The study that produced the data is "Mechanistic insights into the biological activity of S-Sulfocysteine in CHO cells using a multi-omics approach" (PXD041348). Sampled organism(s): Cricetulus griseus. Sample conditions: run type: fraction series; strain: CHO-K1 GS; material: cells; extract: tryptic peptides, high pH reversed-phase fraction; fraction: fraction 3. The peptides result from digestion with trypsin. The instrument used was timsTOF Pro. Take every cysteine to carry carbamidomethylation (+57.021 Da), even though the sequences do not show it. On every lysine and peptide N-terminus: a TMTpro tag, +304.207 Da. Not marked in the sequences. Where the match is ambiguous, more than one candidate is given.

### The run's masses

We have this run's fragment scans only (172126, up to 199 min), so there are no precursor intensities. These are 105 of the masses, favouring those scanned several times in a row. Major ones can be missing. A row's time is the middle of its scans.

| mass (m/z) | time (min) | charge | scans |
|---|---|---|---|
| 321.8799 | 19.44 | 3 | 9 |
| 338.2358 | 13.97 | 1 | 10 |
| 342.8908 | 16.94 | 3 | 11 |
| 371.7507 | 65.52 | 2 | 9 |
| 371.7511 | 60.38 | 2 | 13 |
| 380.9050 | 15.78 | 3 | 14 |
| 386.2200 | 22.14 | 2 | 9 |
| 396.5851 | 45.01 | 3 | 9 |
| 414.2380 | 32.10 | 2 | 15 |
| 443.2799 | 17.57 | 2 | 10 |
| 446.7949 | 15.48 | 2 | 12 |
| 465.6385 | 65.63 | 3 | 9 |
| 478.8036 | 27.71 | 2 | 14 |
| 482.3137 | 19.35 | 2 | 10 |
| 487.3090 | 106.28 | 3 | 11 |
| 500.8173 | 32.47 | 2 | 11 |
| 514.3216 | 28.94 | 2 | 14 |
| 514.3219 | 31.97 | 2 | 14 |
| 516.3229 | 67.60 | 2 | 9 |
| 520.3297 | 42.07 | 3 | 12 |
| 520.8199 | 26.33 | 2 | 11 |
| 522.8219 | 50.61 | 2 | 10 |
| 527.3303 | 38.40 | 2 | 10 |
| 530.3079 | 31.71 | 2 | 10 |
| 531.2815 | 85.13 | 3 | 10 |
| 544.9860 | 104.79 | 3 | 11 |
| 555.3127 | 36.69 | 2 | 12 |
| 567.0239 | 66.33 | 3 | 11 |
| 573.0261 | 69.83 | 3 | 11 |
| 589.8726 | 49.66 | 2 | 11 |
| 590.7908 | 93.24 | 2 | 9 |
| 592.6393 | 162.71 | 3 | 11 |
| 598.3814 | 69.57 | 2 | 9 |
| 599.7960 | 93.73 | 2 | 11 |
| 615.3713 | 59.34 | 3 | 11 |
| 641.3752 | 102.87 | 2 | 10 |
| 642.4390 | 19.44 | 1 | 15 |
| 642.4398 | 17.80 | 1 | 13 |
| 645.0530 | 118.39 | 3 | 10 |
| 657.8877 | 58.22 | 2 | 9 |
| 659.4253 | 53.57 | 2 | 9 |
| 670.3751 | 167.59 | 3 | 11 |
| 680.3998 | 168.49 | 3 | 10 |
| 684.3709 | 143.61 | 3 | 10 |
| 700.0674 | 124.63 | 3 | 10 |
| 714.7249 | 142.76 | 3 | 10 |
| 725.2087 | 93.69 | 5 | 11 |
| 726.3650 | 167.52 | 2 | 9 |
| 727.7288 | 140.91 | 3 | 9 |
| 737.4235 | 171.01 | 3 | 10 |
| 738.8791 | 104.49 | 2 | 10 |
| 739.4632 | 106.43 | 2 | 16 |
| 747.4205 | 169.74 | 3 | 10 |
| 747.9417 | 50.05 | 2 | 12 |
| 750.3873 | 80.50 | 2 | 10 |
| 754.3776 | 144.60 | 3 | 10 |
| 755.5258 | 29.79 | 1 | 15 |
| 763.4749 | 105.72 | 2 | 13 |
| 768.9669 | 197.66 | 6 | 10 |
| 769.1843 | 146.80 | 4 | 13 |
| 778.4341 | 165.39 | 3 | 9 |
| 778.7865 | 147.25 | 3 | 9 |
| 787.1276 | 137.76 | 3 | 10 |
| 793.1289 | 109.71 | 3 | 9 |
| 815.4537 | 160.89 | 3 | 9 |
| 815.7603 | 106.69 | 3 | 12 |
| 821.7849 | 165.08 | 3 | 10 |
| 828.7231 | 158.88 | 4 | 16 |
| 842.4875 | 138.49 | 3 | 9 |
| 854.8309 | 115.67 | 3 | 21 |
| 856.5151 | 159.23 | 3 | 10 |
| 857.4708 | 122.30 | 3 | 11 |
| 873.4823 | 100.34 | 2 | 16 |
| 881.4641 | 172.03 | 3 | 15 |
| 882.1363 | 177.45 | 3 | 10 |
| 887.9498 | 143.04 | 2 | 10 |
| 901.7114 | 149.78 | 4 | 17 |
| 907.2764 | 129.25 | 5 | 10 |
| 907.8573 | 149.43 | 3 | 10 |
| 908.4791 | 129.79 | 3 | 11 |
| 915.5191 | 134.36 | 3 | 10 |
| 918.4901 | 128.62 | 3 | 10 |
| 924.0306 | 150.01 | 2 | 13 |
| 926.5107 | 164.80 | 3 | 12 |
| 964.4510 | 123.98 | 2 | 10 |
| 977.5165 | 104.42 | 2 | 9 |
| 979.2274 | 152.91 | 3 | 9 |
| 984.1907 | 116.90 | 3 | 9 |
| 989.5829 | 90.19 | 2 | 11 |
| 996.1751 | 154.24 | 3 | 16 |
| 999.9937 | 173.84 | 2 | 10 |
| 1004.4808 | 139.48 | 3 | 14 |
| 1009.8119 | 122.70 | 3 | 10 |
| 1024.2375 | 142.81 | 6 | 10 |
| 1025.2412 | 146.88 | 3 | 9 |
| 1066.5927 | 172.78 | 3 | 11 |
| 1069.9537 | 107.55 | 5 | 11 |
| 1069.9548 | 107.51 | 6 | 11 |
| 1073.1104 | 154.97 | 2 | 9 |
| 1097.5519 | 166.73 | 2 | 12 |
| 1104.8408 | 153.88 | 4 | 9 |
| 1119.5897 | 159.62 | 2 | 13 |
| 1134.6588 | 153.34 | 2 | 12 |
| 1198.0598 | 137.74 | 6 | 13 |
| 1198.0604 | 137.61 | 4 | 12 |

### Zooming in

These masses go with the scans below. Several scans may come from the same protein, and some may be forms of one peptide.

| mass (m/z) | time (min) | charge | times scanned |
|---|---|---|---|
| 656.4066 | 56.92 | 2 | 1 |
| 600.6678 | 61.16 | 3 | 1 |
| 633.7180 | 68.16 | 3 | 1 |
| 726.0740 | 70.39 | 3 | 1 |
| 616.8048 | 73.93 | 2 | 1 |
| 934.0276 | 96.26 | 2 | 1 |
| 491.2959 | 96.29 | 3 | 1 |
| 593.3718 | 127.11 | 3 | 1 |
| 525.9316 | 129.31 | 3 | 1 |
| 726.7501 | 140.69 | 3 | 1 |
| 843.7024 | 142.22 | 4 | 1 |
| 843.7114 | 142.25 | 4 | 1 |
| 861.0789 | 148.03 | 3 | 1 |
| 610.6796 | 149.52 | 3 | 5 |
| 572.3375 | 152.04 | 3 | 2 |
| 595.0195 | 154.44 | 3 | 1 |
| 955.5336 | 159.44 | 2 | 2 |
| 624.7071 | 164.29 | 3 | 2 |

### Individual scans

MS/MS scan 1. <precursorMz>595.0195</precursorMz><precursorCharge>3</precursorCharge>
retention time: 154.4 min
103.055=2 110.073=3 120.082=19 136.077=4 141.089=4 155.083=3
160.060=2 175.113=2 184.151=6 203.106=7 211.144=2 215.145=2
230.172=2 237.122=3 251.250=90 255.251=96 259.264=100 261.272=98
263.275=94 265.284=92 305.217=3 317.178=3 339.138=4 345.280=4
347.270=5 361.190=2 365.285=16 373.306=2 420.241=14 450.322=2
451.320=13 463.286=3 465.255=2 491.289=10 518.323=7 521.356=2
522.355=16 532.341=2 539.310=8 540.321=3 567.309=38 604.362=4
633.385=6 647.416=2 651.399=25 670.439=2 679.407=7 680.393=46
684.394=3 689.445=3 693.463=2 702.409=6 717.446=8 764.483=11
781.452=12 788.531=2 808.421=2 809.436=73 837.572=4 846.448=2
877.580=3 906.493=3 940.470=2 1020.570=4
Peptide call: DFLEPLLEAK (99%)
Protein: N6-Methyl-AMP deaminase (Adal, G3H0V6)
Fragment annotation:
103.055=2 [none] 110.073=3 [none] 120.082=19 [immonium F] 136.077=4 [none] 141.089=4 [none] 155.083=3 [none]
160.060=2 [none] 175.113=2 [none] 184.151=6 [none] 203.106=7 [none] 211.144=2 [none] 215.145=2 [none]
230.172=2 [none] 237.122=3 [none] 251.250=90 [none] 255.251=96 [none] 259.264=100 [none] 261.272=98 [none]
263.275=94 [none] 265.284=92 [none] 305.217=3 [none] 317.178=3 [none] 339.138=4 [none] 345.280=4 [none]
347.270=5 [none] 361.190=2 [none] 365.285=16 [none] 373.306=2 [none] 420.241=14 [b1+] 450.322=2 [none]
451.320=13 [y1+] 463.286=3 [none] 465.255=2 [none] 491.289=10 [none] 518.323=7 [none] 521.356=2 [none]
522.355=16 [y2+] 532.341=2 [none] 539.310=8 [a2+] 540.321=3 [none] 567.309=38 [b2+] 604.362=4 [none]
633.385=6 [y3-H2O+] 647.416=2 [none] 651.399=25 [y3+] 670.439=2 [none] 679.407=7 [none] 680.393=46 [b3+]
684.394=3 [none] 689.445=3 [none] 693.463=2 [none] 702.409=6 [none] 717.446=8 [none] 764.483=11 [y4+]
781.452=12 [none] 788.531=2 [none] 808.421=2 [none] 809.436=73 [b4+] 837.572=4 [none] 846.448=2 [none]
877.580=3 [none] 906.493=3 [b5+] 940.470=2 [none] 1020.570=4 [none]

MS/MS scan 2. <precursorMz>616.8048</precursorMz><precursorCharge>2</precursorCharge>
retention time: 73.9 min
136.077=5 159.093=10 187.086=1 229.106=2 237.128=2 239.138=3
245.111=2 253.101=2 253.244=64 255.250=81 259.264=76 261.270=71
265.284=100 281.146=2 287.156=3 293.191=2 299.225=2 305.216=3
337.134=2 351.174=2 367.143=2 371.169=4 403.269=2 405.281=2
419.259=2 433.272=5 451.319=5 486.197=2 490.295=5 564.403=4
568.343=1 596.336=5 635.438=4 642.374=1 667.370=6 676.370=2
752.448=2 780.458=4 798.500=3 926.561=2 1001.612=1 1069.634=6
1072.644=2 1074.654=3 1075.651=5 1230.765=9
Peptide call: unknown

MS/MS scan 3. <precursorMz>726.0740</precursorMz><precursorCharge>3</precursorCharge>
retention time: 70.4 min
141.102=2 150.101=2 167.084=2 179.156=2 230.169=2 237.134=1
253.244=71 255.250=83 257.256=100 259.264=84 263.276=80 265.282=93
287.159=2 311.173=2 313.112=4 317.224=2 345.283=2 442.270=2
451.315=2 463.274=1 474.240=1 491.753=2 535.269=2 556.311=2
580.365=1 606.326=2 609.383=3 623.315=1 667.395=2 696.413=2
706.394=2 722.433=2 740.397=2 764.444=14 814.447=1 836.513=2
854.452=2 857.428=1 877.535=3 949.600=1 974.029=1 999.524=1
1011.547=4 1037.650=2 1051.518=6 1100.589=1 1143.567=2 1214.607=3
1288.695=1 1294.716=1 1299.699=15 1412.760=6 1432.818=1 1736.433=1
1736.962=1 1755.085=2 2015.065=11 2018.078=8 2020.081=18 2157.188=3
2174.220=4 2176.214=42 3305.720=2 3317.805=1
Peptide call: SACKEDIPSEK (90%)
Protein: Astrocytic phosphoprotein PEA-15 (PEA15, Q9Z297)
Fragment annotation:
141.102=2 [none] 150.101=2 [none] 167.084=2 [none] 179.156=2 [none] 230.169=2 [none] 237.134=1 [none]
253.244=71 [none] 255.250=83 [none] 257.256=100 [none] 259.264=84 [none] 263.276=80 [none] 265.282=93 [none]
287.159=2 [none] 311.173=2 [none] 313.112=4 [none] 317.224=2 [none] 345.283=2 [none] 442.270=2 [none]
451.315=2 [y1+] 463.274=1 [none] 474.240=1 [none] 491.753=2 [none] 535.269=2 [none] 556.311=2 [none]
580.365=1 [y2+] 606.326=2 [none] 609.383=3 [none] 623.315=1 [b3+] 667.395=2 [y3+] 696.413=2 [none]
706.394=2 [none] 722.433=2 [none] 740.397=2 [none] 764.444=14 [y4+] 814.447=1 [none] 836.513=2 [none]
854.452=2 [b10-H2O++] 857.428=1 [none] 877.535=3 [y5+] 949.600=1 [none] 974.029=1 [none] 999.524=1 [none]
1011.547=4 [none] 1037.650=2 [none] 1051.518=6 [none] 1100.589=1 [none] 1143.567=2 [none] 1214.607=3 [none]
1288.695=1 [none] 1294.716=1 [none] 1299.699=15 [b6+] 1412.760=6 [b7+] 1432.818=1 [none] 1736.433=1 [none]
1736.962=1 [none] 1755.085=2 [none] 2015.065=11 [none] 2018.078=8 [none] 2020.081=18 [none] 2157.188=3 [none]
2174.220=4 [none] 2176.214=42 [parent+] 3305.720=2 [none] 3317.805=1 [none]

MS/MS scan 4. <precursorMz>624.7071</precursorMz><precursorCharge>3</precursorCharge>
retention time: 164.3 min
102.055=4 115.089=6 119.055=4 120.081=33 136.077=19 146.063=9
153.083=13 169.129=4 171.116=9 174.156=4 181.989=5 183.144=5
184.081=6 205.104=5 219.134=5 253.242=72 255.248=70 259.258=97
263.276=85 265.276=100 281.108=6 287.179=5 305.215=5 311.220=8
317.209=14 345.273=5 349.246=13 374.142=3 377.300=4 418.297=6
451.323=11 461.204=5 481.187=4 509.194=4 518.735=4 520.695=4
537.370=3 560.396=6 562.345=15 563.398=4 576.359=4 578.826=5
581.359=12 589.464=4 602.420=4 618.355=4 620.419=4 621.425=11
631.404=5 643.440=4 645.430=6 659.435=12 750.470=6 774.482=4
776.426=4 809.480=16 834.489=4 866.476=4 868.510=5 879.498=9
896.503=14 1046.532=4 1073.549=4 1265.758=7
Peptide call: IYVESILEGIK (90%)
Protein: N6-Methyl-AMP deaminase (Adal, G3H0V6)
Fragment annotation:
102.055=4 [immonium E] 115.089=6 [none] 119.055=4 [none] 120.081=33 [none] 136.077=19 [immonium Y] 146.063=9 [none]
153.083=13 [none] 169.129=4 [none] 171.116=9 [none] 174.156=4 [none] 181.989=5 [none] 183.144=5 [none]
184.081=6 [none] 205.104=5 [none] 219.134=5 [none] 253.242=72 [none] 255.248=70 [none] 259.258=97 [none]
263.276=85 [none] 265.276=100 [none] 281.108=6 [none] 287.179=5 [none] 305.215=5 [tag ion] 311.220=8 [y3++]
317.209=14 [none] 345.273=5 [none] 349.246=13 [none] 374.142=3 [none] 377.300=4 [none] 418.297=6 [b1+]
451.323=11 [y1+] 461.204=5 [none] 481.187=4 [none] 509.194=4 [none] 518.735=4 [none] 520.695=4 [none]
537.370=3 [none] 560.396=6 [none] 562.345=15 [none] 563.398=4 [none] 576.359=4 [none] 578.826=5 [none]
581.359=12 [b2+] 589.464=4 [none] 602.420=4 [none] 618.355=4 [none] 620.419=4 [none] 621.425=11 [y3+]
631.404=5 [none] 643.440=4 [none] 645.430=6 [none] 659.435=12 [none] 750.470=6 [y4+] 774.482=4 [none]
776.426=4 [none] 809.480=16 [b4+] 834.489=4 [none] 866.476=4 [none] 868.510=5 [a5+] 879.498=9 [none]
896.503=14 [b5+] 1046.532=4 [none] 1073.549=4 [none] 1265.758=7 [none]

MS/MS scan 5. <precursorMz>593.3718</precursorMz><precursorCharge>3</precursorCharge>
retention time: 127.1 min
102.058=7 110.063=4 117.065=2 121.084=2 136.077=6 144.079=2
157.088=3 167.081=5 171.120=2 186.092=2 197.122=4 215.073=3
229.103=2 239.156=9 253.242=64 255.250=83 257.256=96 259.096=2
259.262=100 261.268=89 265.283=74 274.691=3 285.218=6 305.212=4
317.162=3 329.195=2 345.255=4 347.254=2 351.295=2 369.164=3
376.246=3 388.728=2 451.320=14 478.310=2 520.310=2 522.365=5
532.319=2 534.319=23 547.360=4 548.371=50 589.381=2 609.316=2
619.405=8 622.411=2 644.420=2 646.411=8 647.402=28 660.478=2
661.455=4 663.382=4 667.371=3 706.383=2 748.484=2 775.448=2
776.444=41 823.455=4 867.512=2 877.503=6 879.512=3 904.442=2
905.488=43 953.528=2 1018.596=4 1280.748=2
Peptide call: unassigned

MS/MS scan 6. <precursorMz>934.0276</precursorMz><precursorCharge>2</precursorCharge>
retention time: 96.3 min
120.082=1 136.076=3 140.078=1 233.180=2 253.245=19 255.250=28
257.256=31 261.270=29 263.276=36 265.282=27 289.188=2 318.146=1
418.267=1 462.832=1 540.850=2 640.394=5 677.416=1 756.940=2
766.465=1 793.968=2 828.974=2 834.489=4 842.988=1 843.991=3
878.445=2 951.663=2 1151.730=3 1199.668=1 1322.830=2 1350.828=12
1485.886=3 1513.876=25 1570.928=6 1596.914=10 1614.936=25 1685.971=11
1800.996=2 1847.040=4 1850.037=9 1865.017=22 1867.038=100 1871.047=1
Peptide call: TKLEAQAYTAY (99%)
Protein: Signal recognition particle subunit SRP68 (Srp68, A0A9J7GBS4)
Fragment annotation:
120.082=1 [none] 136.076=3 [immonium Y] 140.078=1 [none] 233.180=2 [none] 253.245=19 [none] 255.250=28 [none]
257.256=31 [none] 261.270=29 [none] 263.276=36 [none] 265.282=27 [none] 289.188=2 [none] 318.146=1 [none]
418.267=1 [none] 462.832=1 [none] 540.850=2 [none] 640.394=5 [b6++] 677.416=1 [none] 756.940=2 [none]
766.465=1 [none] 793.968=2 [none] 828.974=2 [none] 834.489=4 [b10-H2O++] 842.988=1 [none] 843.991=3 [none]
878.445=2 [none] 951.663=2 [b3+] 1151.730=3 [b5+] 1199.668=1 [none] 1322.830=2 [a7+] 1350.828=12 [b7+]
1485.886=3 [a8+] 1513.876=25 [b8+] 1570.928=6 [none] 1596.914=10 [b9-H2O+] 1614.936=25 [b9+] 1685.971=11 [b10+]
1800.996=2 [none] 1847.040=4 [none] 1850.037=9 [none] 1865.017=22 [none] 1867.038=100 [parent+] 1871.047=1 [none]

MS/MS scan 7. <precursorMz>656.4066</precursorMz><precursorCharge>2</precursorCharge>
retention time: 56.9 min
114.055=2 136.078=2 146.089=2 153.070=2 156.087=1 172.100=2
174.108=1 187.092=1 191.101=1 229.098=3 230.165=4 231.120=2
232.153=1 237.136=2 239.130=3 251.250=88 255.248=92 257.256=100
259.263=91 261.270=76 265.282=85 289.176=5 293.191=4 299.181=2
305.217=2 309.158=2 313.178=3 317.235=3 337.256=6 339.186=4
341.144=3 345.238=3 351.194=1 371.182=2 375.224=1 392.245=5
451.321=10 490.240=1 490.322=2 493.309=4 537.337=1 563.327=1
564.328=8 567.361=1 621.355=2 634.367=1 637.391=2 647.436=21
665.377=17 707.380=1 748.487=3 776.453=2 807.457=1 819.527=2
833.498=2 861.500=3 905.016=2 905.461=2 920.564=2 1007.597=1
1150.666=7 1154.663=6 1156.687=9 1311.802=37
Peptide call: STATPVK (90%)
Protein: Glutaredoxin-2, mitochondrial (Glrx2, A0A8C2QQ11)
Fragment annotation:
114.055=2 [none] 136.078=2 [none] 146.089=2 [none] 153.070=2 [none] 156.087=1 [none] 172.100=2 [none]
174.108=1 [none] 187.092=1 [none] 191.101=1 [none] 229.098=3 [none] 230.165=4 [none] 231.120=2 [none]
232.153=1 [none] 237.136=2 [none] 239.130=3 [none] 251.250=88 [none] 255.248=92 [none] 257.256=100 [none]
259.263=91 [none] 261.270=76 [none] 265.282=85 [none] 289.176=5 [none] 293.191=4 [none] 299.181=2 [none]
305.217=2 [none] 309.158=2 [none] 313.178=3 [none] 317.235=3 [none] 337.256=6 [none] 339.186=4 [none]
341.144=3 [none] 345.238=3 [none] 351.194=1 [none] 371.182=2 [none] 375.224=1 [none] 392.245=5 [b1+]
451.321=10 [y1+] 490.240=1 [none] 490.322=2 [none] 493.309=4 [none] 537.337=1 [none] 563.327=1 [none]
564.328=8 [b3+] 567.361=1 [none] 621.355=2 [none] 634.367=1 [none] 637.391=2 [none] 647.436=21 [y3+]
665.377=17 [b4+] 707.380=1 [none] 748.487=3 [y4+] 776.453=2 [none] 807.457=1 [none] 819.527=2 [y5+]
833.498=2 [a6+] 861.500=3 [b6+] 905.016=2 [none] 905.461=2 [none] 920.564=2 [y6+] 1007.597=1 [none]
1150.666=7 [none] 1154.663=6 [none] 1156.687=9 [none] 1311.802=37 [parent+]

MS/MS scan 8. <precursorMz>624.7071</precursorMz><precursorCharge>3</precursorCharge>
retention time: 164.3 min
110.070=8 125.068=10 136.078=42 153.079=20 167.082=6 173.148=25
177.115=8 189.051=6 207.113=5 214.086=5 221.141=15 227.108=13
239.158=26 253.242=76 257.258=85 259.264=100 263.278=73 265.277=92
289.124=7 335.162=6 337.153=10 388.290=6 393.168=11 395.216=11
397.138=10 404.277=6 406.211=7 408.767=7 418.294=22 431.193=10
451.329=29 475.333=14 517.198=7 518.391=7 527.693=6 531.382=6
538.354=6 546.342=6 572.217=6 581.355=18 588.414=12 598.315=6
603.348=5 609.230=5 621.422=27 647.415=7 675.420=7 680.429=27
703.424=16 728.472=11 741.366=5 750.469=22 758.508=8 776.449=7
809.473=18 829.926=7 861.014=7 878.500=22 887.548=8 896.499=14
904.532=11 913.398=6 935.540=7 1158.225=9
Same precursor as scan 4 and at about the same time. Shared peaks include that scan's b1+, b2+, b4+, b5+, y3+ and y4+.
Peptide call: IYVESILEGIK (90%)
Protein: N6-Methyl-AMP deaminase (Adal, G3H0V6)
Fragment annotation:
110.070=8 [none] 125.068=10 [none] 136.078=42 [immonium Y] 153.079=20 [none] 167.082=6 [none] 173.148=25 [none]
177.115=8 [none] 189.051=6 [none] 207.113=5 [none] 214.086=5 [none] 221.141=15 [none] 227.108=13 [none]
239.158=26 [none] 253.242=76 [none] 257.258=85 [none] 259.264=100 [none] 263.278=73 [none] 265.277=92 [none]
289.124=7 [none] 335.162=6 [none] 337.153=10 [none] 388.290=6 [none] 393.168=11 [none] 395.216=11 [none]
397.138=10 [none] 404.277=6 [none] 406.211=7 [none] 408.767=7 [none] 418.294=22 [b1+] 431.193=10 [none]
451.329=29 [none] 475.333=14 [none] 517.198=7 [none] 518.391=7 [none] 527.693=6 [none] 531.382=6 [none]
538.354=6 [none] 546.342=6 [none] 572.217=6 [none] 581.355=18 [b2+] 588.414=12 [none] 598.315=6 [none]
603.348=5 [none] 609.230=5 [none] 621.422=27 [y3+] 647.415=7 [none] 675.420=7 [none] 680.429=27 [b3+]
703.424=16 [none] 728.472=11 [none] 741.366=5 [none] 750.469=22 [y4+] 758.508=8 [none] 776.449=7 [none]
809.473=18 [b4+] 829.926=7 [none] 861.014=7 [none] 878.500=22 [b5-H2O+] 887.548=8 [none] 896.499=14 [b5+]
904.532=11 [none] 913.398=6 [none] 935.540=7 [none] 1158.225=9 [none]

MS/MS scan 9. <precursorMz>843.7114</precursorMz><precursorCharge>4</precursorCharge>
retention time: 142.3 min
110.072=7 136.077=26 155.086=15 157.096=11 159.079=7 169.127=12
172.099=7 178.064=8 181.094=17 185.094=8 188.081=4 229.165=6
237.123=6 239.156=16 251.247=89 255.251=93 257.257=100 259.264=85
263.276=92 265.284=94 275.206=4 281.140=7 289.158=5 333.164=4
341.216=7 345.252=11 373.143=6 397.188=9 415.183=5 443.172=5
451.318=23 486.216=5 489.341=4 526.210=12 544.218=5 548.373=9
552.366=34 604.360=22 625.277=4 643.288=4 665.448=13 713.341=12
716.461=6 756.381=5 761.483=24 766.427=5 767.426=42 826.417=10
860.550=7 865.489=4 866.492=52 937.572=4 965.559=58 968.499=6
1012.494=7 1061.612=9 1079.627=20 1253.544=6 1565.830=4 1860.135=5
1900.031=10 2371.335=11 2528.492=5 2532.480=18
Peptide call: LADYVVPGCQTVLSPTASEPDTTLTK (90%)
Protein: 60S ribosomal protein L6 (I79_004246, G3H278)
Fragment annotation:
110.072=7 [none] 136.077=26 [immonium Y] 155.086=15 [none] 157.096=11 [none] 159.079=7 [none] 169.127=12 [none]
172.099=7 [none] 178.064=8 [none] 181.094=17 [none] 185.094=8 [none] 188.081=4 [none] 229.165=6 [none]
237.123=6 [none] 239.156=16 [none] 251.247=89 [none] 255.251=93 [none] 257.257=100 [none] 259.264=85 [none]
263.276=92 [none] 265.284=94 [none] 275.206=4 [none] 281.140=7 [none] 289.158=5 [none] 333.164=4 [none]
341.216=7 [none] 345.252=11 [none] 373.143=6 [none] 397.188=9 [none] 415.183=5 [int. PDTT] 443.172=5 [int. PGCQ]
451.318=23 [y1+] 486.216=5 [int. PTASE] 489.341=4 [none] 526.210=12 [none] 544.218=5 [int. PGCQT] 548.373=9 [none]
552.366=34 [y2+] 604.360=22 [b3+] 625.277=4 [none] 643.288=4 [int. PGCQTV] 665.448=13 [y3+] 713.341=12 [none]
716.461=6 [none] 756.381=5 [none] 761.483=24 [none] 766.427=5 [none] 767.426=42 [b4+] 826.417=10 [none]
860.550=7 [none] 865.489=4 [none] 866.492=52 [b5+] 937.572=4 [none] 965.559=58 [b6+] 968.499=6 [none]
1012.494=7 [none] 1061.612=9 [y7-H2O+] 1079.627=20 [y7+] 1253.544=6 [none] 1565.830=4 [none] 1860.135=5 [none]
1900.031=10 [none] 2371.335=11 [none] 2528.492=5 [none] 2532.480=18 [none]

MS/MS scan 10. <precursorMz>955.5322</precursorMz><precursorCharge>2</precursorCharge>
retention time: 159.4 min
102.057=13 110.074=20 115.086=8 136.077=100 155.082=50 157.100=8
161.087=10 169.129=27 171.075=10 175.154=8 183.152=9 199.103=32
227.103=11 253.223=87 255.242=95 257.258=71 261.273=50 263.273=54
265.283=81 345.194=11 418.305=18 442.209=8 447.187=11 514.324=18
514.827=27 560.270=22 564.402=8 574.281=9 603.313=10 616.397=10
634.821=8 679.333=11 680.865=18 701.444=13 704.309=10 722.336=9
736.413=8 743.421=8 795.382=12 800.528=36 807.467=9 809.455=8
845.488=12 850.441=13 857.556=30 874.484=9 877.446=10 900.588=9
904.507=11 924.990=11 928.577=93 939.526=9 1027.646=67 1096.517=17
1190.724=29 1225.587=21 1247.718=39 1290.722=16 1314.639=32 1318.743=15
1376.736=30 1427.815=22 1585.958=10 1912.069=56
Peptide call: LSPVVGAVYGPELYAA (99%)
Protein: RNA binding protein fox-1 homolog 2 (Rbfox2, A0A9J7K3Z0)
Fragment annotation:
102.057=13 [immonium E] 110.074=20 [none] 115.086=8 [none] 136.077=100 [immonium Y] 155.082=50 [none] 157.100=8 [none]
161.087=10 [none] 169.129=27 [none] 171.075=10 [none] 175.154=8 [none] 183.152=9 [none] 199.103=32 [none]
227.103=11 [none] 253.223=87 [none] 255.242=95 [none] 257.258=71 [none] 261.273=50 [none] 263.273=54 [none]
265.283=81 [none] 345.194=11 [none] 418.305=18 [b1+] 442.209=8 [none] 447.187=11 [int. YGPE] 514.324=18 [none]
514.827=27 [none] 560.270=22 [none] 564.402=8 [none] 574.281=9 [none] 603.313=10 [none] 616.397=10 [none]
634.821=8 [none] 679.333=11 [none] 680.865=18 [none] 701.444=13 [b4+] 704.309=10 [none] 722.336=9 [none]
736.413=8 [none] 743.421=8 [none] 795.382=12 [none] 800.528=36 [b5+] 807.467=9 [none] 809.455=8 [none]
845.488=12 [none] 850.441=13 [none] 857.556=30 [b6+] 874.484=9 [none] 877.446=10 [none] 900.588=9 [a7+]
904.507=11 [none] 924.990=11 [none] 928.577=93 [b7+] 939.526=9 [none] 1027.646=67 [b8+] 1096.517=17 [none]
1190.724=29 [b9+] 1225.587=21 [none] 1247.718=39 [b10+] 1290.722=16 [none] 1314.639=32 [none] 1318.743=15 [none]
1376.736=30 [none] 1427.815=22 [none] 1585.958=10 [none] 1912.069=56 [none]

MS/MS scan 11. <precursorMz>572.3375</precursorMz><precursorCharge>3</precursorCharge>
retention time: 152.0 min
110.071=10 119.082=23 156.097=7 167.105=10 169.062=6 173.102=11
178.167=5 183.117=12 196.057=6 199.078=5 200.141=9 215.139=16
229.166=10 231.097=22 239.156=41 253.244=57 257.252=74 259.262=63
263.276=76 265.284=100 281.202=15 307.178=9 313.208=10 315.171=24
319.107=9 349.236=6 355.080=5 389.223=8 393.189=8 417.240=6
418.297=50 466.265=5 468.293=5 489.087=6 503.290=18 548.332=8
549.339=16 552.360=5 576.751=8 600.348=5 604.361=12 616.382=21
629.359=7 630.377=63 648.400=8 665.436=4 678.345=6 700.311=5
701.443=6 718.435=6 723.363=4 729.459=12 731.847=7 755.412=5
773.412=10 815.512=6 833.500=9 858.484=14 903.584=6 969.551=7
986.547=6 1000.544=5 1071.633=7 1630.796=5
Peptide call: LPDVQELITQVR (98%)
Protein: Signal recognition particle subunit SRP68 (Srp68, A0A9J7GBS4)
Fragment annotation:
110.071=10 [none] 119.082=23 [none] 156.097=7 [none] 167.105=10 [none] 169.062=6 [none] 173.102=11 [none]
178.167=5 [none] 183.117=12 [none] 196.057=6 [none] 199.078=5 [none] 200.141=9 [none] 215.139=16 [none]
229.166=10 [none] 231.097=22 [none] 239.156=41 [none] 253.244=57 [none] 257.252=74 [none] 259.262=63 [none]
263.276=76 [none] 265.284=100 [none] 281.202=15 [none] 307.178=9 [none] 313.208=10 [none] 315.171=24 [none]
319.107=9 [none] 349.236=6 [none] 355.080=5 [none] 389.223=8 [none] 393.189=8 [none] 417.240=6 [none]
418.297=50 [b1+] 466.265=5 [none] 468.293=5 [none] 489.087=6 [none] 503.290=18 [y4+] 548.332=8 [none]
549.339=16 [none] 552.360=5 [none] 576.751=8 [none] 600.348=5 [none] 604.361=12 [none] 616.382=21 [y5+]
629.359=7 [none] 630.377=63 [b3+] 648.400=8 [none] 665.436=4 [none] 678.345=6 [none] 700.311=5 [none]
701.443=6 [none] 718.435=6 [none] 723.363=4 [none] 729.459=12 [b4+] 731.847=7 [none] 755.412=5 [none]
773.412=10 [none] 815.512=6 [none] 833.500=9 [none] 858.484=14 [none] 903.584=6 [none] 969.551=7 [y8-NH3+]
986.547=6 [b6+] 1000.544=5 [none] 1071.633=7 [none] 1630.796=5 [none]

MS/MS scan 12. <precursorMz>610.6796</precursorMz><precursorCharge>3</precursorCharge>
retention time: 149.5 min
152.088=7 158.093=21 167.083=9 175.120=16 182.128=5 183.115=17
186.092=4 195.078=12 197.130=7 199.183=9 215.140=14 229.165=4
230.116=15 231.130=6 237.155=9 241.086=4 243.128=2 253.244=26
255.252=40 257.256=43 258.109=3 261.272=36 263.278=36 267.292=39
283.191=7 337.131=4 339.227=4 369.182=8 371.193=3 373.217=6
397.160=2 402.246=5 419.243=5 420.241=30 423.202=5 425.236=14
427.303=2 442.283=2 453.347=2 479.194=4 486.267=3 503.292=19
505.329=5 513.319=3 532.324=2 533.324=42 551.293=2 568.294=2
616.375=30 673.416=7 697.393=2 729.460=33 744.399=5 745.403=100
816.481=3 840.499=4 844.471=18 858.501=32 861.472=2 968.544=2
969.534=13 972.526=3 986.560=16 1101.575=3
Against scan 11, the neutral mass is about 115.03 Da heavier. Shared peaks include that scan's y4+ and y5+. Moved by the same mass: scan 11's b1+ to 533.324 (b2+ here), b3+ to 745.403 (b4+ here), b4+ to 844.471 (b5+ here), b6+ to 1101.575 (b7+ here).
Peptide call: DLPDVQELITQVR (99%)
Protein: Signal recognition particle subunit SRP68 (Srp68, A0A9J7GBS4)
Fragment annotation:
152.088=7 [none] 158.093=21 [y1-NH3+] 167.083=9 [none] 175.120=16 [y1+] 182.128=5 [none] 183.115=17 [none]
186.092=4 [none] 195.078=12 [none] 197.130=7 [int. IT-H2O] 199.183=9 [none] 215.140=14 [int. IT] 229.165=4 [none]
230.116=15 [none] 231.130=6 [none] 237.155=9 [none] 241.086=4 [none] 243.128=2 [none] 253.244=26 [none]
255.252=40 [none] 257.256=43 [none] 258.109=3 [int. QE] 261.272=36 [none] 263.278=36 [none] 267.292=39 [none]
283.191=7 [none] 337.131=4 [none] 339.227=4 [none] 369.182=8 [none] 371.193=3 [int. QEL] 373.217=6 [none]
397.160=2 [none] 402.246=5 [y3+] 419.243=5 [none] 420.241=30 [b1+] 423.202=5 [none] 425.236=14 [int. LPDV]
427.303=2 [none] 442.283=2 [none] 453.347=2 [none] 479.194=4 [none] 486.267=3 [y4-NH3+] 503.292=19 [y4+]
505.329=5 [a2+] 513.319=3 [none] 532.324=2 [none] 533.324=42 [b2+] 551.293=2 [none] 568.294=2 [none]
616.375=30 [y5+] 673.416=7 [none] 697.393=2 [y12-NH3++] 729.460=33 [y6+] 744.399=5 [none] 745.403=100 [b4+]
816.481=3 [a5+] 840.499=4 [y7-H2O+] 844.471=18 [b5+] 858.501=32 [y7+] 861.472=2 [none] 968.544=2 [y8-H2O+]
969.534=13 [y8-NH3+] 972.526=3 [b6+] 986.560=16 [y8+] 1101.575=3 [b7+]

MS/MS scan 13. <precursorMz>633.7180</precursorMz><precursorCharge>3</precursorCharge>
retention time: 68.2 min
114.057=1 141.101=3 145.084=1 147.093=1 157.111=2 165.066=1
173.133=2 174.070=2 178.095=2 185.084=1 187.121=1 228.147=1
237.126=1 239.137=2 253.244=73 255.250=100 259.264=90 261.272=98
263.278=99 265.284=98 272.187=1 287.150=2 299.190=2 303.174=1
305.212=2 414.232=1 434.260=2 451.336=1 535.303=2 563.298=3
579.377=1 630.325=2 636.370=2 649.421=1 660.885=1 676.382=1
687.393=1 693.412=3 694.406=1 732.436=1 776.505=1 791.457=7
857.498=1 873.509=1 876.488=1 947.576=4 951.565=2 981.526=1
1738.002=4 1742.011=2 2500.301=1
Peptide call: EELKPDQK (90%)
Protein: Signal recognition particle subunit SRP68 (Srp68, A0A9J7GBS4)
Fragment annotation:
114.057=1 [none] 141.101=3 [none] 145.084=1 [none] 147.093=1 [none] 157.111=2 [none] 165.066=1 [none]
173.133=2 [none] 174.070=2 [none] 178.095=2 [none] 185.084=1 [none] 187.121=1 [none] 228.147=1 [none]
237.126=1 [none] 239.137=2 [none] 253.244=73 [none] 255.250=100 [none] 259.264=90 [none] 261.272=98 [none]
263.278=99 [none] 265.284=98 [none] 272.187=1 [none] 287.150=2 [none] 299.190=2 [none] 303.174=1 [none]
305.212=2 [tag ion] 414.232=1 [none] 434.260=2 [b1+] 451.336=1 [none] 535.303=2 [a2+] 563.298=3 [b2+]
579.377=1 [y2+] 630.325=2 [none] 636.370=2 [none] 649.421=1 [none] 660.885=1 [b6++] 676.382=1 [b3+]
687.393=1 [none] 693.412=3 [none] 694.406=1 [y3+] 732.436=1 [none] 776.505=1 [none] 791.457=7 [y4+]
857.498=1 [none] 873.509=1 [none] 876.488=1 [none] 947.576=4 [none] 951.565=2 [none] 981.526=1 [none]
1738.002=4 [none] 1742.011=2 [none] 2500.301=1 [none]

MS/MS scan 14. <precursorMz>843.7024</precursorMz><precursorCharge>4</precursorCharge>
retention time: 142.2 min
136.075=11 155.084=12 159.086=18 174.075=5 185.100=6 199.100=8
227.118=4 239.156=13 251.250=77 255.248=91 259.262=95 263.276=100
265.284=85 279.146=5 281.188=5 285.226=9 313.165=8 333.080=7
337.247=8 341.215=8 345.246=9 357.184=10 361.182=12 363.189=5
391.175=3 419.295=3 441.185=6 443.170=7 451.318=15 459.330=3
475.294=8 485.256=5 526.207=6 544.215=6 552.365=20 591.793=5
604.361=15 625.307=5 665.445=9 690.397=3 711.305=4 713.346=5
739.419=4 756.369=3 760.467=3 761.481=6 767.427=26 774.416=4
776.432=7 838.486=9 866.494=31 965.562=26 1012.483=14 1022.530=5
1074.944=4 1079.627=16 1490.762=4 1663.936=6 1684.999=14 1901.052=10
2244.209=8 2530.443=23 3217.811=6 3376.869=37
The same precursor as scan 9 and at about the same time. Shared peaks include scan 9's b3+, b4+, b5+, b6+, y1+, y2+, y3+ and y7+.
Peptide call: LADYVVPGCQTVLSPTASEPDTTLTK (90%)
Protein: 60S ribosomal protein L6 (I79_004246, G3H278)
Fragment annotation:
136.075=11 [immonium Y] 155.084=12 [none] 159.086=18 [none] 174.075=5 [none] 185.100=6 [none] 199.100=8 [none]
227.118=4 [none] 239.156=13 [none] 251.250=77 [none] 255.248=91 [none] 259.262=95 [none] 263.276=100 [none]
265.284=85 [none] 279.146=5 [none] 281.188=5 [none] 285.226=9 [none] 313.165=8 [none] 333.080=7 [none]
337.247=8 [none] 341.215=8 [none] 345.246=9 [none] 357.184=10 [none] 361.182=12 [none] 363.189=5 [none]
391.175=3 [none] 419.295=3 [none] 441.185=6 [none] 443.170=7 [none] 451.318=15 [y1+] 459.330=3 [none]
475.294=8 [none] 485.256=5 [none] 526.207=6 [none] 544.215=6 [none] 552.365=20 [y2+] 591.793=5 [none]
604.361=15 [b3+] 625.307=5 [none] 665.445=9 [y3+] 690.397=3 [none] 711.305=4 [none] 713.346=5 [none]
739.419=4 [none] 756.369=3 [none] 760.467=3 [none] 761.481=6 [none] 767.427=26 [b4+] 774.416=4 [y12-NH3++]
776.432=7 [none] 838.486=9 [none] 866.494=31 [b5+] 965.562=26 [b6+] 1012.483=14 [none] 1022.530=5 [none]
1074.944=4 [none] 1079.627=16 [y7+] 1490.762=4 [b11-H2O+] 1663.936=6 [none] 1684.999=14 [none] 1901.052=10 [none]
2244.209=8 [none] 2530.443=23 [none] 3217.811=6 [none] 3376.869=37 [none]

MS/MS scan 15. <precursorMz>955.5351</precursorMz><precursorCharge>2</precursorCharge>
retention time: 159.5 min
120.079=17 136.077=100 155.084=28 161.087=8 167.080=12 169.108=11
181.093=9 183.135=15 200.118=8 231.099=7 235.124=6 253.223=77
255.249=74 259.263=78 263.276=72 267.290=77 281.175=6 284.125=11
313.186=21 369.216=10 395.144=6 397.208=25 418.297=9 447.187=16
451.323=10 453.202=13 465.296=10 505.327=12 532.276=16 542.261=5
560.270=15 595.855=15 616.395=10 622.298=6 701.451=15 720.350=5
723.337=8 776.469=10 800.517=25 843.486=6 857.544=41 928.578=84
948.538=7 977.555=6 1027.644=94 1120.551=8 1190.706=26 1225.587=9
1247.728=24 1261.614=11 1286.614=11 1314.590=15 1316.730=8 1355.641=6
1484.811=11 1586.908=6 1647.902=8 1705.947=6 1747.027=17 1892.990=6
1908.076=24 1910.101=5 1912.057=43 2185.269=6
Same precursor as scan 10 and at about the same time. Shared peaks include that scan's b1+, b4+, b5+, b6+, b7+, b8+, b9+ and b10+.
Peptide call: LSPVVGAVYGPELYAA (99%)
Protein: RNA binding protein fox-1 homolog 2 (Rbfox2, A0A9J7K3Z0)
Fragment annotation:
120.079=17 [none] 136.077=100 [immonium Y] 155.084=28 [none] 161.087=8 [none] 167.080=12 [none] 169.108=11 [none]
181.093=9 [none] 183.135=15 [none] 200.118=8 [none] 231.099=7 [none] 235.124=6 [none] 253.223=77 [none]
255.249=74 [none] 259.263=78 [none] 263.276=72 [none] 267.290=77 [none] 281.175=6 [none] 284.125=11 [int. GPE]
313.186=21 [none] 369.216=10 [none] 395.144=6 [none] 397.208=25 [int. GPEL] 418.297=9 [b1+] 447.187=16 [int. YGPE]
451.323=10 [none] 453.202=13 [none] 465.296=10 [none] 505.327=12 [b2+] 532.276=16 [none] 542.261=5 [none]
560.270=15 [none] 595.855=15 [none] 616.395=10 [none] 622.298=6 [none] 701.451=15 [b4+] 720.350=5 [y7+]
723.337=8 [none] 776.469=10 [none] 800.517=25 [b5+] 843.486=6 [none] 857.544=41 [b6+] 928.578=84 [b7+]
948.538=7 [none] 977.555=6 [none] 1027.644=94 [b8+] 1120.551=8 [none] 1190.706=26 [b9+] 1225.587=9 [none]
1247.728=24 [b10+] 1261.614=11 [none] 1286.614=11 [none] 1314.590=15 [none] 1316.730=8 [none] 1355.641=6 [none]
1484.811=11 [none] 1586.908=6 [b13+] 1647.902=8 [none] 1705.947=6 [none] 1747.027=17 [none] 1892.990=6 [none]
1908.076=24 [none] 1910.101=5 [none] 1912.057=43 [none] 2185.269=6 [none]

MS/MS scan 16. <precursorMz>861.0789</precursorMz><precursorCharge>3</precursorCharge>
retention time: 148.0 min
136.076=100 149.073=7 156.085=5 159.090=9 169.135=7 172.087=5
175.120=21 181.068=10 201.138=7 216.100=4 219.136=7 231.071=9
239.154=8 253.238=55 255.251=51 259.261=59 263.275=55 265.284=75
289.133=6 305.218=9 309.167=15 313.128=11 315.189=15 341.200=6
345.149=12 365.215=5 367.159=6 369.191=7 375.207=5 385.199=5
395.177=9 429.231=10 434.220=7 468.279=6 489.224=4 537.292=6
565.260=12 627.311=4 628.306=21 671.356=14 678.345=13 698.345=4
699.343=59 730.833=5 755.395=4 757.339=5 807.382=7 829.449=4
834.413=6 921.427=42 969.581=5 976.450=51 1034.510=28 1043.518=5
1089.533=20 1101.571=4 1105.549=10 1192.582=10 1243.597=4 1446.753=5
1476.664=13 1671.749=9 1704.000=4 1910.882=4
Peptide call: YCAYNIGDQSAINELMQMR (99%)
Protein: Signal recognition particle subunit SRP68 (Srp68, A0A9J7GBS4)
Fragment annotation:
136.076=100 [immonium Y] 149.073=7 [none] 156.085=5 [none] 159.090=9 [none] 169.135=7 [none] 172.087=5 [none]
175.120=21 [y1+] 181.068=10 [none] 201.138=7 [none] 216.100=4 [none] 219.136=7 [none] 231.071=9 [none]
239.154=8 [none] 253.238=55 [none] 255.251=51 [none] 259.261=59 [none] 263.275=55 [none] 265.284=75 [none]
289.133=6 [y2-NH3+] 305.218=9 [none] 309.167=15 [none] 313.128=11 [none] 315.189=15 [none] 341.200=6 [none]
345.149=12 [none] 365.215=5 [none] 367.159=6 [none] 369.191=7 [none] 375.207=5 [none] 385.199=5 [none]
395.177=9 [none] 429.231=10 [none] 434.220=7 [y3+] 468.279=6 [b1+] 489.224=4 [none] 537.292=6 [none]
565.260=12 [y4+] 627.311=4 [none] 628.306=21 [b2+] 671.356=14 [a3+] 678.345=13 [y5+] 698.345=4 [none]
699.343=59 [b3+] 730.833=5 [none] 755.395=4 [none] 757.339=5 [none] 807.382=7 [y6+] 829.449=4 [none]
834.413=6 [none] 921.427=42 [y7+] 969.581=5 [none] 976.450=51 [b5+] 1034.510=28 [y8+] 1043.518=5 [none]
1089.533=20 [b6+] 1101.571=4 [none] 1105.549=10 [y9+] 1192.582=10 [y10+] 1243.597=4 [none] 1446.753=5 [none]
1476.664=13 [b10+] 1671.749=9 [none] 1704.000=4 [none] 1910.882=4 [none]

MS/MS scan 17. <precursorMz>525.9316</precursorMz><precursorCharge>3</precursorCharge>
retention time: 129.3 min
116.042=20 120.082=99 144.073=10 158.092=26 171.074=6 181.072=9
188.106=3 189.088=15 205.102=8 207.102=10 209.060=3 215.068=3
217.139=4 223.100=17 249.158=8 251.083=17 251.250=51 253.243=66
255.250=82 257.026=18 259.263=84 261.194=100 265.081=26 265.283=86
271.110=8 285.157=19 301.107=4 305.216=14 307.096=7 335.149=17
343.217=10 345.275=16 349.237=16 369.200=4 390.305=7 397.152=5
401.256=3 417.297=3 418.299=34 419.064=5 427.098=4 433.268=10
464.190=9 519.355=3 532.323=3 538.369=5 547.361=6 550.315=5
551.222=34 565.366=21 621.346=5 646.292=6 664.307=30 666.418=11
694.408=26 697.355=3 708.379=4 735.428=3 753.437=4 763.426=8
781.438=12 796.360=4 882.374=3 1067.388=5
Peptide call: LFESMLSECR (99%)
Protein: Signal recognition particle subunit SRP68 (Srp68, A0A9J7GBS4)
Fragment annotation:
116.042=20 [none] 120.082=99 [immonium F] 144.073=10 [none] 158.092=26 [y1-NH3+] 171.074=6 [none] 181.072=9 [none]
188.106=3 [none] 189.088=15 [none] 205.102=8 [none] 207.102=10 [none] 209.060=3 [none] 215.068=3 [none]
217.139=4 [none] 223.100=17 [none] 249.158=8 [none] 251.083=17 [none] 251.250=51 [none] 253.243=66 [none]
255.250=82 [none] 257.026=18 [none] 259.263=84 [none] 261.194=100 [none] 265.081=26 [none] 265.283=86 [none]
271.110=8 [none] 285.157=19 [none] 301.107=4 [none] 305.216=14 [tag ion] 307.096=7 [none] 335.149=17 [y2+]
343.217=10 [none] 345.275=16 [none] 349.237=16 [none] 369.200=4 [none] 390.305=7 [a1+] 397.152=5 [none]
401.256=3 [none] 417.297=3 [none] 418.299=34 [b1+] 419.064=5 [none] 427.098=4 [none] 433.268=10 [none]
464.190=9 [y3+] 519.355=3 [none] 532.323=3 [none] 538.369=5 [none] 547.361=6 [b2-H2O+] 550.315=5 [none]
551.222=34 [y4+] 565.366=21 [b2+] 621.346=5 [none] 646.292=6 [y5-H2O+] 664.307=30 [y5+] 666.418=11 [a3+]
694.408=26 [b3+] 697.355=3 [none] 708.379=4 [none] 735.428=3 [none] 753.437=4 [none] 763.426=8 [b4-H2O+]
781.438=12 [b4+] 796.360=4 [none] 882.374=3 [y7+] 1067.388=5 [none]

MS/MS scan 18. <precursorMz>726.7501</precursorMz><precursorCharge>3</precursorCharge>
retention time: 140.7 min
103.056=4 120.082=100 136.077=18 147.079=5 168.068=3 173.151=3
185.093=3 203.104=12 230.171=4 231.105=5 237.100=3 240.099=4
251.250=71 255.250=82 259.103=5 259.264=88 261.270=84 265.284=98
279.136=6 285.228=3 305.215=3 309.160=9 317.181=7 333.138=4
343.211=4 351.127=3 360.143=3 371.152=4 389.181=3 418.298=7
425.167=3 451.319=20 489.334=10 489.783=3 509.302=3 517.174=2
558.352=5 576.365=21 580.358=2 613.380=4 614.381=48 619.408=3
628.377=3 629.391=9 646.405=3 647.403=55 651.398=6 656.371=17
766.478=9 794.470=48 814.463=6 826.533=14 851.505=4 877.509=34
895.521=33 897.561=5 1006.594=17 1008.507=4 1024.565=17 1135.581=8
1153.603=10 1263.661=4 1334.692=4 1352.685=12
Peptide call: LASAFTEEQAVLYK (99%)
Protein: Signal recognition particle subunit SRP68 (Srp68, A0A9J7GBS4)
Fragment annotation:
103.056=4 [none] 120.082=100 [immonium F] 136.077=18 [immonium Y] 147.079=5 [none] 168.068=3 [none] 173.151=3 [none]
185.093=3 [none] 203.104=12 [none] 230.171=4 [none] 231.105=5 [none] 237.100=3 [none] 240.099=4 [none]
251.250=71 [none] 255.250=82 [none] 259.103=5 [none] 259.264=88 [none] 261.270=84 [none] 265.284=98 [none]
279.136=6 [none] 285.228=3 [none] 305.215=3 [tag ion] 309.160=9 [none] 317.181=7 [none] 333.138=4 [none]
343.211=4 [none] 351.127=3 [none] 360.143=3 [none] 371.152=4 [none] 389.181=3 [none] 418.298=7 [b1+]
425.167=3 [none] 451.319=20 [y1+] 489.334=10 [b2+] 489.783=3 [none] 509.302=3 [none] 517.174=2 [none]
558.352=5 [b3-H2O+] 576.365=21 [b3+] 580.358=2 [none] 613.380=4 [none] 614.381=48 [y2+] 619.408=3 [a4+]
628.377=3 [none] 629.391=9 [b4-H2O+] 646.405=3 [none] 647.403=55 [b4+] 651.398=6 [none] 656.371=17 [none]
766.478=9 [a5+] 794.470=48 [b5+] 814.463=6 [none] 826.533=14 [y4+] 851.505=4 [none] 877.509=34 [b6-H2O+]
895.521=33 [b6+] 897.561=5 [none] 1006.594=17 [none] 1008.507=4 [none] 1024.565=17 [b7+] 1135.581=8 [none]
1153.603=10 [b8+] 1263.661=4 [b9-H2O+] 1334.692=4 [b10-H2O+] 1352.685=12 [b10+]

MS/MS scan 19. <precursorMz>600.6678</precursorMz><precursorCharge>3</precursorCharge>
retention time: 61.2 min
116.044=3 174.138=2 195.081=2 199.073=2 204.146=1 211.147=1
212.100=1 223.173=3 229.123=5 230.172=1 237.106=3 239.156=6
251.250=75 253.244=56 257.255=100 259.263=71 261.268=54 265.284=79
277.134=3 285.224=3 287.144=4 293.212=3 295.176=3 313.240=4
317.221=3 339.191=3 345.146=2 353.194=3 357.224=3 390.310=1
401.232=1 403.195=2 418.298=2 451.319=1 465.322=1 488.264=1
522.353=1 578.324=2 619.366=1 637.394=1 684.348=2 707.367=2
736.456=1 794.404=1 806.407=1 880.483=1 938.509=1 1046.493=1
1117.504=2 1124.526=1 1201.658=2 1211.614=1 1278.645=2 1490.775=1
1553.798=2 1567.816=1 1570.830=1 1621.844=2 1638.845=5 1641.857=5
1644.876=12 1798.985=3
Peptide call: LCESNRVDAK (90%)
Protein: Signal recognition particle subunit SRP68 (Srp68, A0A9J7GBS4)
Fragment annotation:
116.044=3 [none] 174.138=2 [none] 195.081=2 [none] 199.073=2 [none] 204.146=1 [none] 211.147=1 [none]
212.100=1 [none] 223.173=3 [none] 229.123=5 [none] 230.172=1 [none] 237.106=3 [none] 239.156=6 [none]
251.250=75 [none] 253.244=56 [none] 257.255=100 [none] 259.263=71 [none] 261.268=54 [none] 265.284=79 [none]
277.134=3 [none] 285.224=3 [none] 287.144=4 [none] 293.212=3 [none] 295.176=3 [none] 313.240=4 [none]
317.221=3 [none] 339.191=3 [none] 345.146=2 [none] 353.194=3 [none] 357.224=3 [none] 390.310=1 [a1+]
401.232=1 [none] 403.195=2 [none] 418.298=2 [b1+] 451.319=1 [y1+] 465.322=1 [none] 488.264=1 [none]
522.353=1 [y2+] 578.324=2 [b2+] 619.366=1 [y3-H2O+] 637.394=1 [y3+] 684.348=2 [none] 707.367=2 [b3+]
736.456=1 [y4+] 794.404=1 [b4+] 806.407=1 [none] 880.483=1 [none] 938.509=1 [none] 1046.493=1 [none]
1117.504=2 [none] 1124.526=1 [none] 1201.658=2 [none] 1211.614=1 [none] 1278.645=2 [b8+] 1490.775=1 [none]
1553.798=2 [none] 1567.816=1 [none] 1570.830=1 [none] 1621.844=2 [none] 1638.845=5 [none] 1641.857=5 [none]
1644.876=12 [none] 1798.985=3 [none]

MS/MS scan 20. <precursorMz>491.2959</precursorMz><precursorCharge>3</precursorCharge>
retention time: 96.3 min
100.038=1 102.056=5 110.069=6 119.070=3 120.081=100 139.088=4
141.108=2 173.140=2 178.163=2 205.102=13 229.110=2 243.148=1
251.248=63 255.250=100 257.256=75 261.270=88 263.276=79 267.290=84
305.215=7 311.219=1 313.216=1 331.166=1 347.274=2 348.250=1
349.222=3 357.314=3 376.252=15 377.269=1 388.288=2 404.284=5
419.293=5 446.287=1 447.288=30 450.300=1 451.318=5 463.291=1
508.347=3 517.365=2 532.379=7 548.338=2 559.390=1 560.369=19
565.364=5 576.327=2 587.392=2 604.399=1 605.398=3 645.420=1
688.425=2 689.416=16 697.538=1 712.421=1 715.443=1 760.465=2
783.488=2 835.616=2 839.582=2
Peptide call: AAIEAFNK (99%)
Protein: Signal recognition particle subunit SRP68 (Srp68, A0A9J7GBS4)
Fragment annotation:
100.038=1 [none] 102.056=5 [immonium E] 110.069=6 [none] 119.070=3 [none] 120.081=100 [immonium F] 139.088=4 [none]
141.108=2 [none] 173.140=2 [none] 178.163=2 [none] 205.102=13 [none] 229.110=2 [none] 243.148=1 [none]
251.248=63 [none] 255.250=100 [none] 257.256=75 [none] 261.270=88 [none] 263.276=79 [none] 267.290=84 [none]
305.215=7 [tag ion] 311.219=1 [none] 313.216=1 [none] 331.166=1 [none] 347.274=2 [none] 348.250=1 [a1+]
349.222=3 [none] 357.314=3 [none] 376.252=15 [b1+] 377.269=1 [none] 388.288=2 [none] 404.284=5 [none]
419.293=5 [a2+] 446.287=1 [none] 447.288=30 [b2+] 450.300=1 [none] 451.318=5 [y1+] 463.291=1 [none]
508.347=3 [none] 517.365=2 [none] 532.379=7 [a3+] 548.338=2 [y2-NH3+] 559.390=1 [none] 560.369=19 [b3+]
565.364=5 [y2+] 576.327=2 [none] 587.392=2 [none] 604.399=1 [none] 605.398=3 [none] 645.420=1 [none]
688.425=2 [none] 689.416=16 [b4+] 697.538=1 [none] 712.421=1 [y3+] 715.443=1 [none] 760.465=2 [b5+]
783.488=2 [none] 835.616=2 [none] 839.582=2 [none]

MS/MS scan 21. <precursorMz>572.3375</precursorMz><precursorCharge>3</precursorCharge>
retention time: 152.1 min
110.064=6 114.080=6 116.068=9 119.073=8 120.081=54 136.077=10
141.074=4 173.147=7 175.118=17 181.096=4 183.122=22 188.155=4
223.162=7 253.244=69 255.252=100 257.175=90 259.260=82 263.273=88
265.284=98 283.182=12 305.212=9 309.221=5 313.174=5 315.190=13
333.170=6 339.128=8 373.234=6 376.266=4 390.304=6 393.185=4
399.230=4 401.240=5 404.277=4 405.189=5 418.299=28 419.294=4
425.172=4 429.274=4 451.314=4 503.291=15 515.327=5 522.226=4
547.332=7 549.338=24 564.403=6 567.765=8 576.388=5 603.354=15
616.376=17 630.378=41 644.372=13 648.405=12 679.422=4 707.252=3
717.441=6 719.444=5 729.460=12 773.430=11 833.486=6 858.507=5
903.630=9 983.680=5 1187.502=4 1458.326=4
The same precursor as scan 11 and at about the same time. Recurring here: scan 11's b1+, b3+, b4+, y4+ and y5+.
Peptide call: LPDVQELITQVR (85%)
Protein: Signal recognition particle subunit SRP68 (Srp68, A0A9J7GBS4)
Fragment annotation:
110.064=6 [none] 114.080=6 [none] 116.068=9 [none] 119.073=8 [none] 120.081=54 [none] 136.077=10 [none]
141.074=4 [none] 173.147=7 [none] 175.118=17 [y1+] 181.096=4 [none] 183.122=22 [none] 188.155=4 [none]
223.162=7 [none] 253.244=69 [none] 255.252=100 [none] 257.175=90 [none] 259.260=82 [none] 263.273=88 [none]
265.284=98 [none] 283.182=12 [none] 305.212=9 [tag ion] 309.221=5 [none] 313.174=5 [none] 315.190=13 [none]
333.170=6 [none] 339.128=8 [none] 373.234=6 [none] 376.266=4 [none] 390.304=6 [a1+] 393.185=4 [none]
399.230=4 [none] 401.240=5 [none] 404.277=4 [none] 405.189=5 [none] 418.299=28 [b1+] 419.294=4 [none]
425.172=4 [none] 429.274=4 [none] 451.314=4 [none] 503.291=15 [y4+] 515.327=5 [none] 522.226=4 [none]
547.332=7 [none] 549.338=24 [none] 564.403=6 [none] 567.765=8 [none] 576.388=5 [none] 603.354=15 [none]
616.376=17 [y5+] 630.378=41 [b3+] 644.372=13 [none] 648.405=12 [none] 679.422=4 [none] 707.252=3 [none]
717.441=6 [none] 719.444=5 [none] 729.460=12 [b4+] 773.430=11 [none] 833.486=6 [none] 858.507=5 [y7+]
903.630=9 [none] 983.680=5 [none] 1187.502=4 [none] 1458.326=4 [none]

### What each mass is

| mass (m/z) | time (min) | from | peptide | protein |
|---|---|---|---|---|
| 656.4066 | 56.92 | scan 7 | STATPVK | Glrx2 |
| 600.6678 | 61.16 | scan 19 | LCESNRVDAK | Srp68 |
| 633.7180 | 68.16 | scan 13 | EELKPDQK | Srp68 |
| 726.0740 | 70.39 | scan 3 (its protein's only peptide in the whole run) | SACKEDIPSEK | PEA15 (rests on one peptide) |
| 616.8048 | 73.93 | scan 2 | no label | - |
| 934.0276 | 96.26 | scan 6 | TKLEAQAYTAY | Srp68 |
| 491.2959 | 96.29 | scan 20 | AAIEAFNK | Srp68 |
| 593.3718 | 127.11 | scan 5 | no label | - |
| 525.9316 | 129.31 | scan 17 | LFESMLSECR | Srp68 |
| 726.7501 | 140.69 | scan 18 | LASAFTEEQAVLYK | Srp68 |
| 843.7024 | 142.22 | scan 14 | LADYVVPGCQTVLSPTASEPDTTLTK | 60S ribosomal protein L6 (G3H278) |
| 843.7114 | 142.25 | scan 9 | LADYVVPGCQTVLSPTASEPDTTLTK | 60S ribosomal protein L6 (G3H278) |
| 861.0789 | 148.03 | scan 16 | YCAYNIGDQSAINELMQMR | Srp68 |
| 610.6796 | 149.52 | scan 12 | DLPDVQELITQVR | Srp68 |
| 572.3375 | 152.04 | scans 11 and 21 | LPDVQELITQVR | Srp68 |
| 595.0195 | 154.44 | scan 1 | DFLEPLLEAK | Adal |
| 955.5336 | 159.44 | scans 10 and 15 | LSPVVGAVYGPELYAA | Rbfox2 |
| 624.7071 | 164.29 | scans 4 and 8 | IYVESILEGIK | Adal |

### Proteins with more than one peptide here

- Scans 1, 4 and 8: 2 peptides of N6-Methyl-AMP deaminase (Adal, G3H0V6). These scans cover residues 120-130 and 190-199 of its 355 residues.
- Scans 6, 11, 12, 13, 16, 17, 18, 19, 20 and 21: 9 peptides of Signal recognition particle subunit SRP68 (Srp68, A0A9J7GBS4). These scans cover residues 171-191, 205-212, 220-233, 245-263, 335-344, 352-359 and 508-520 of its 625 residues.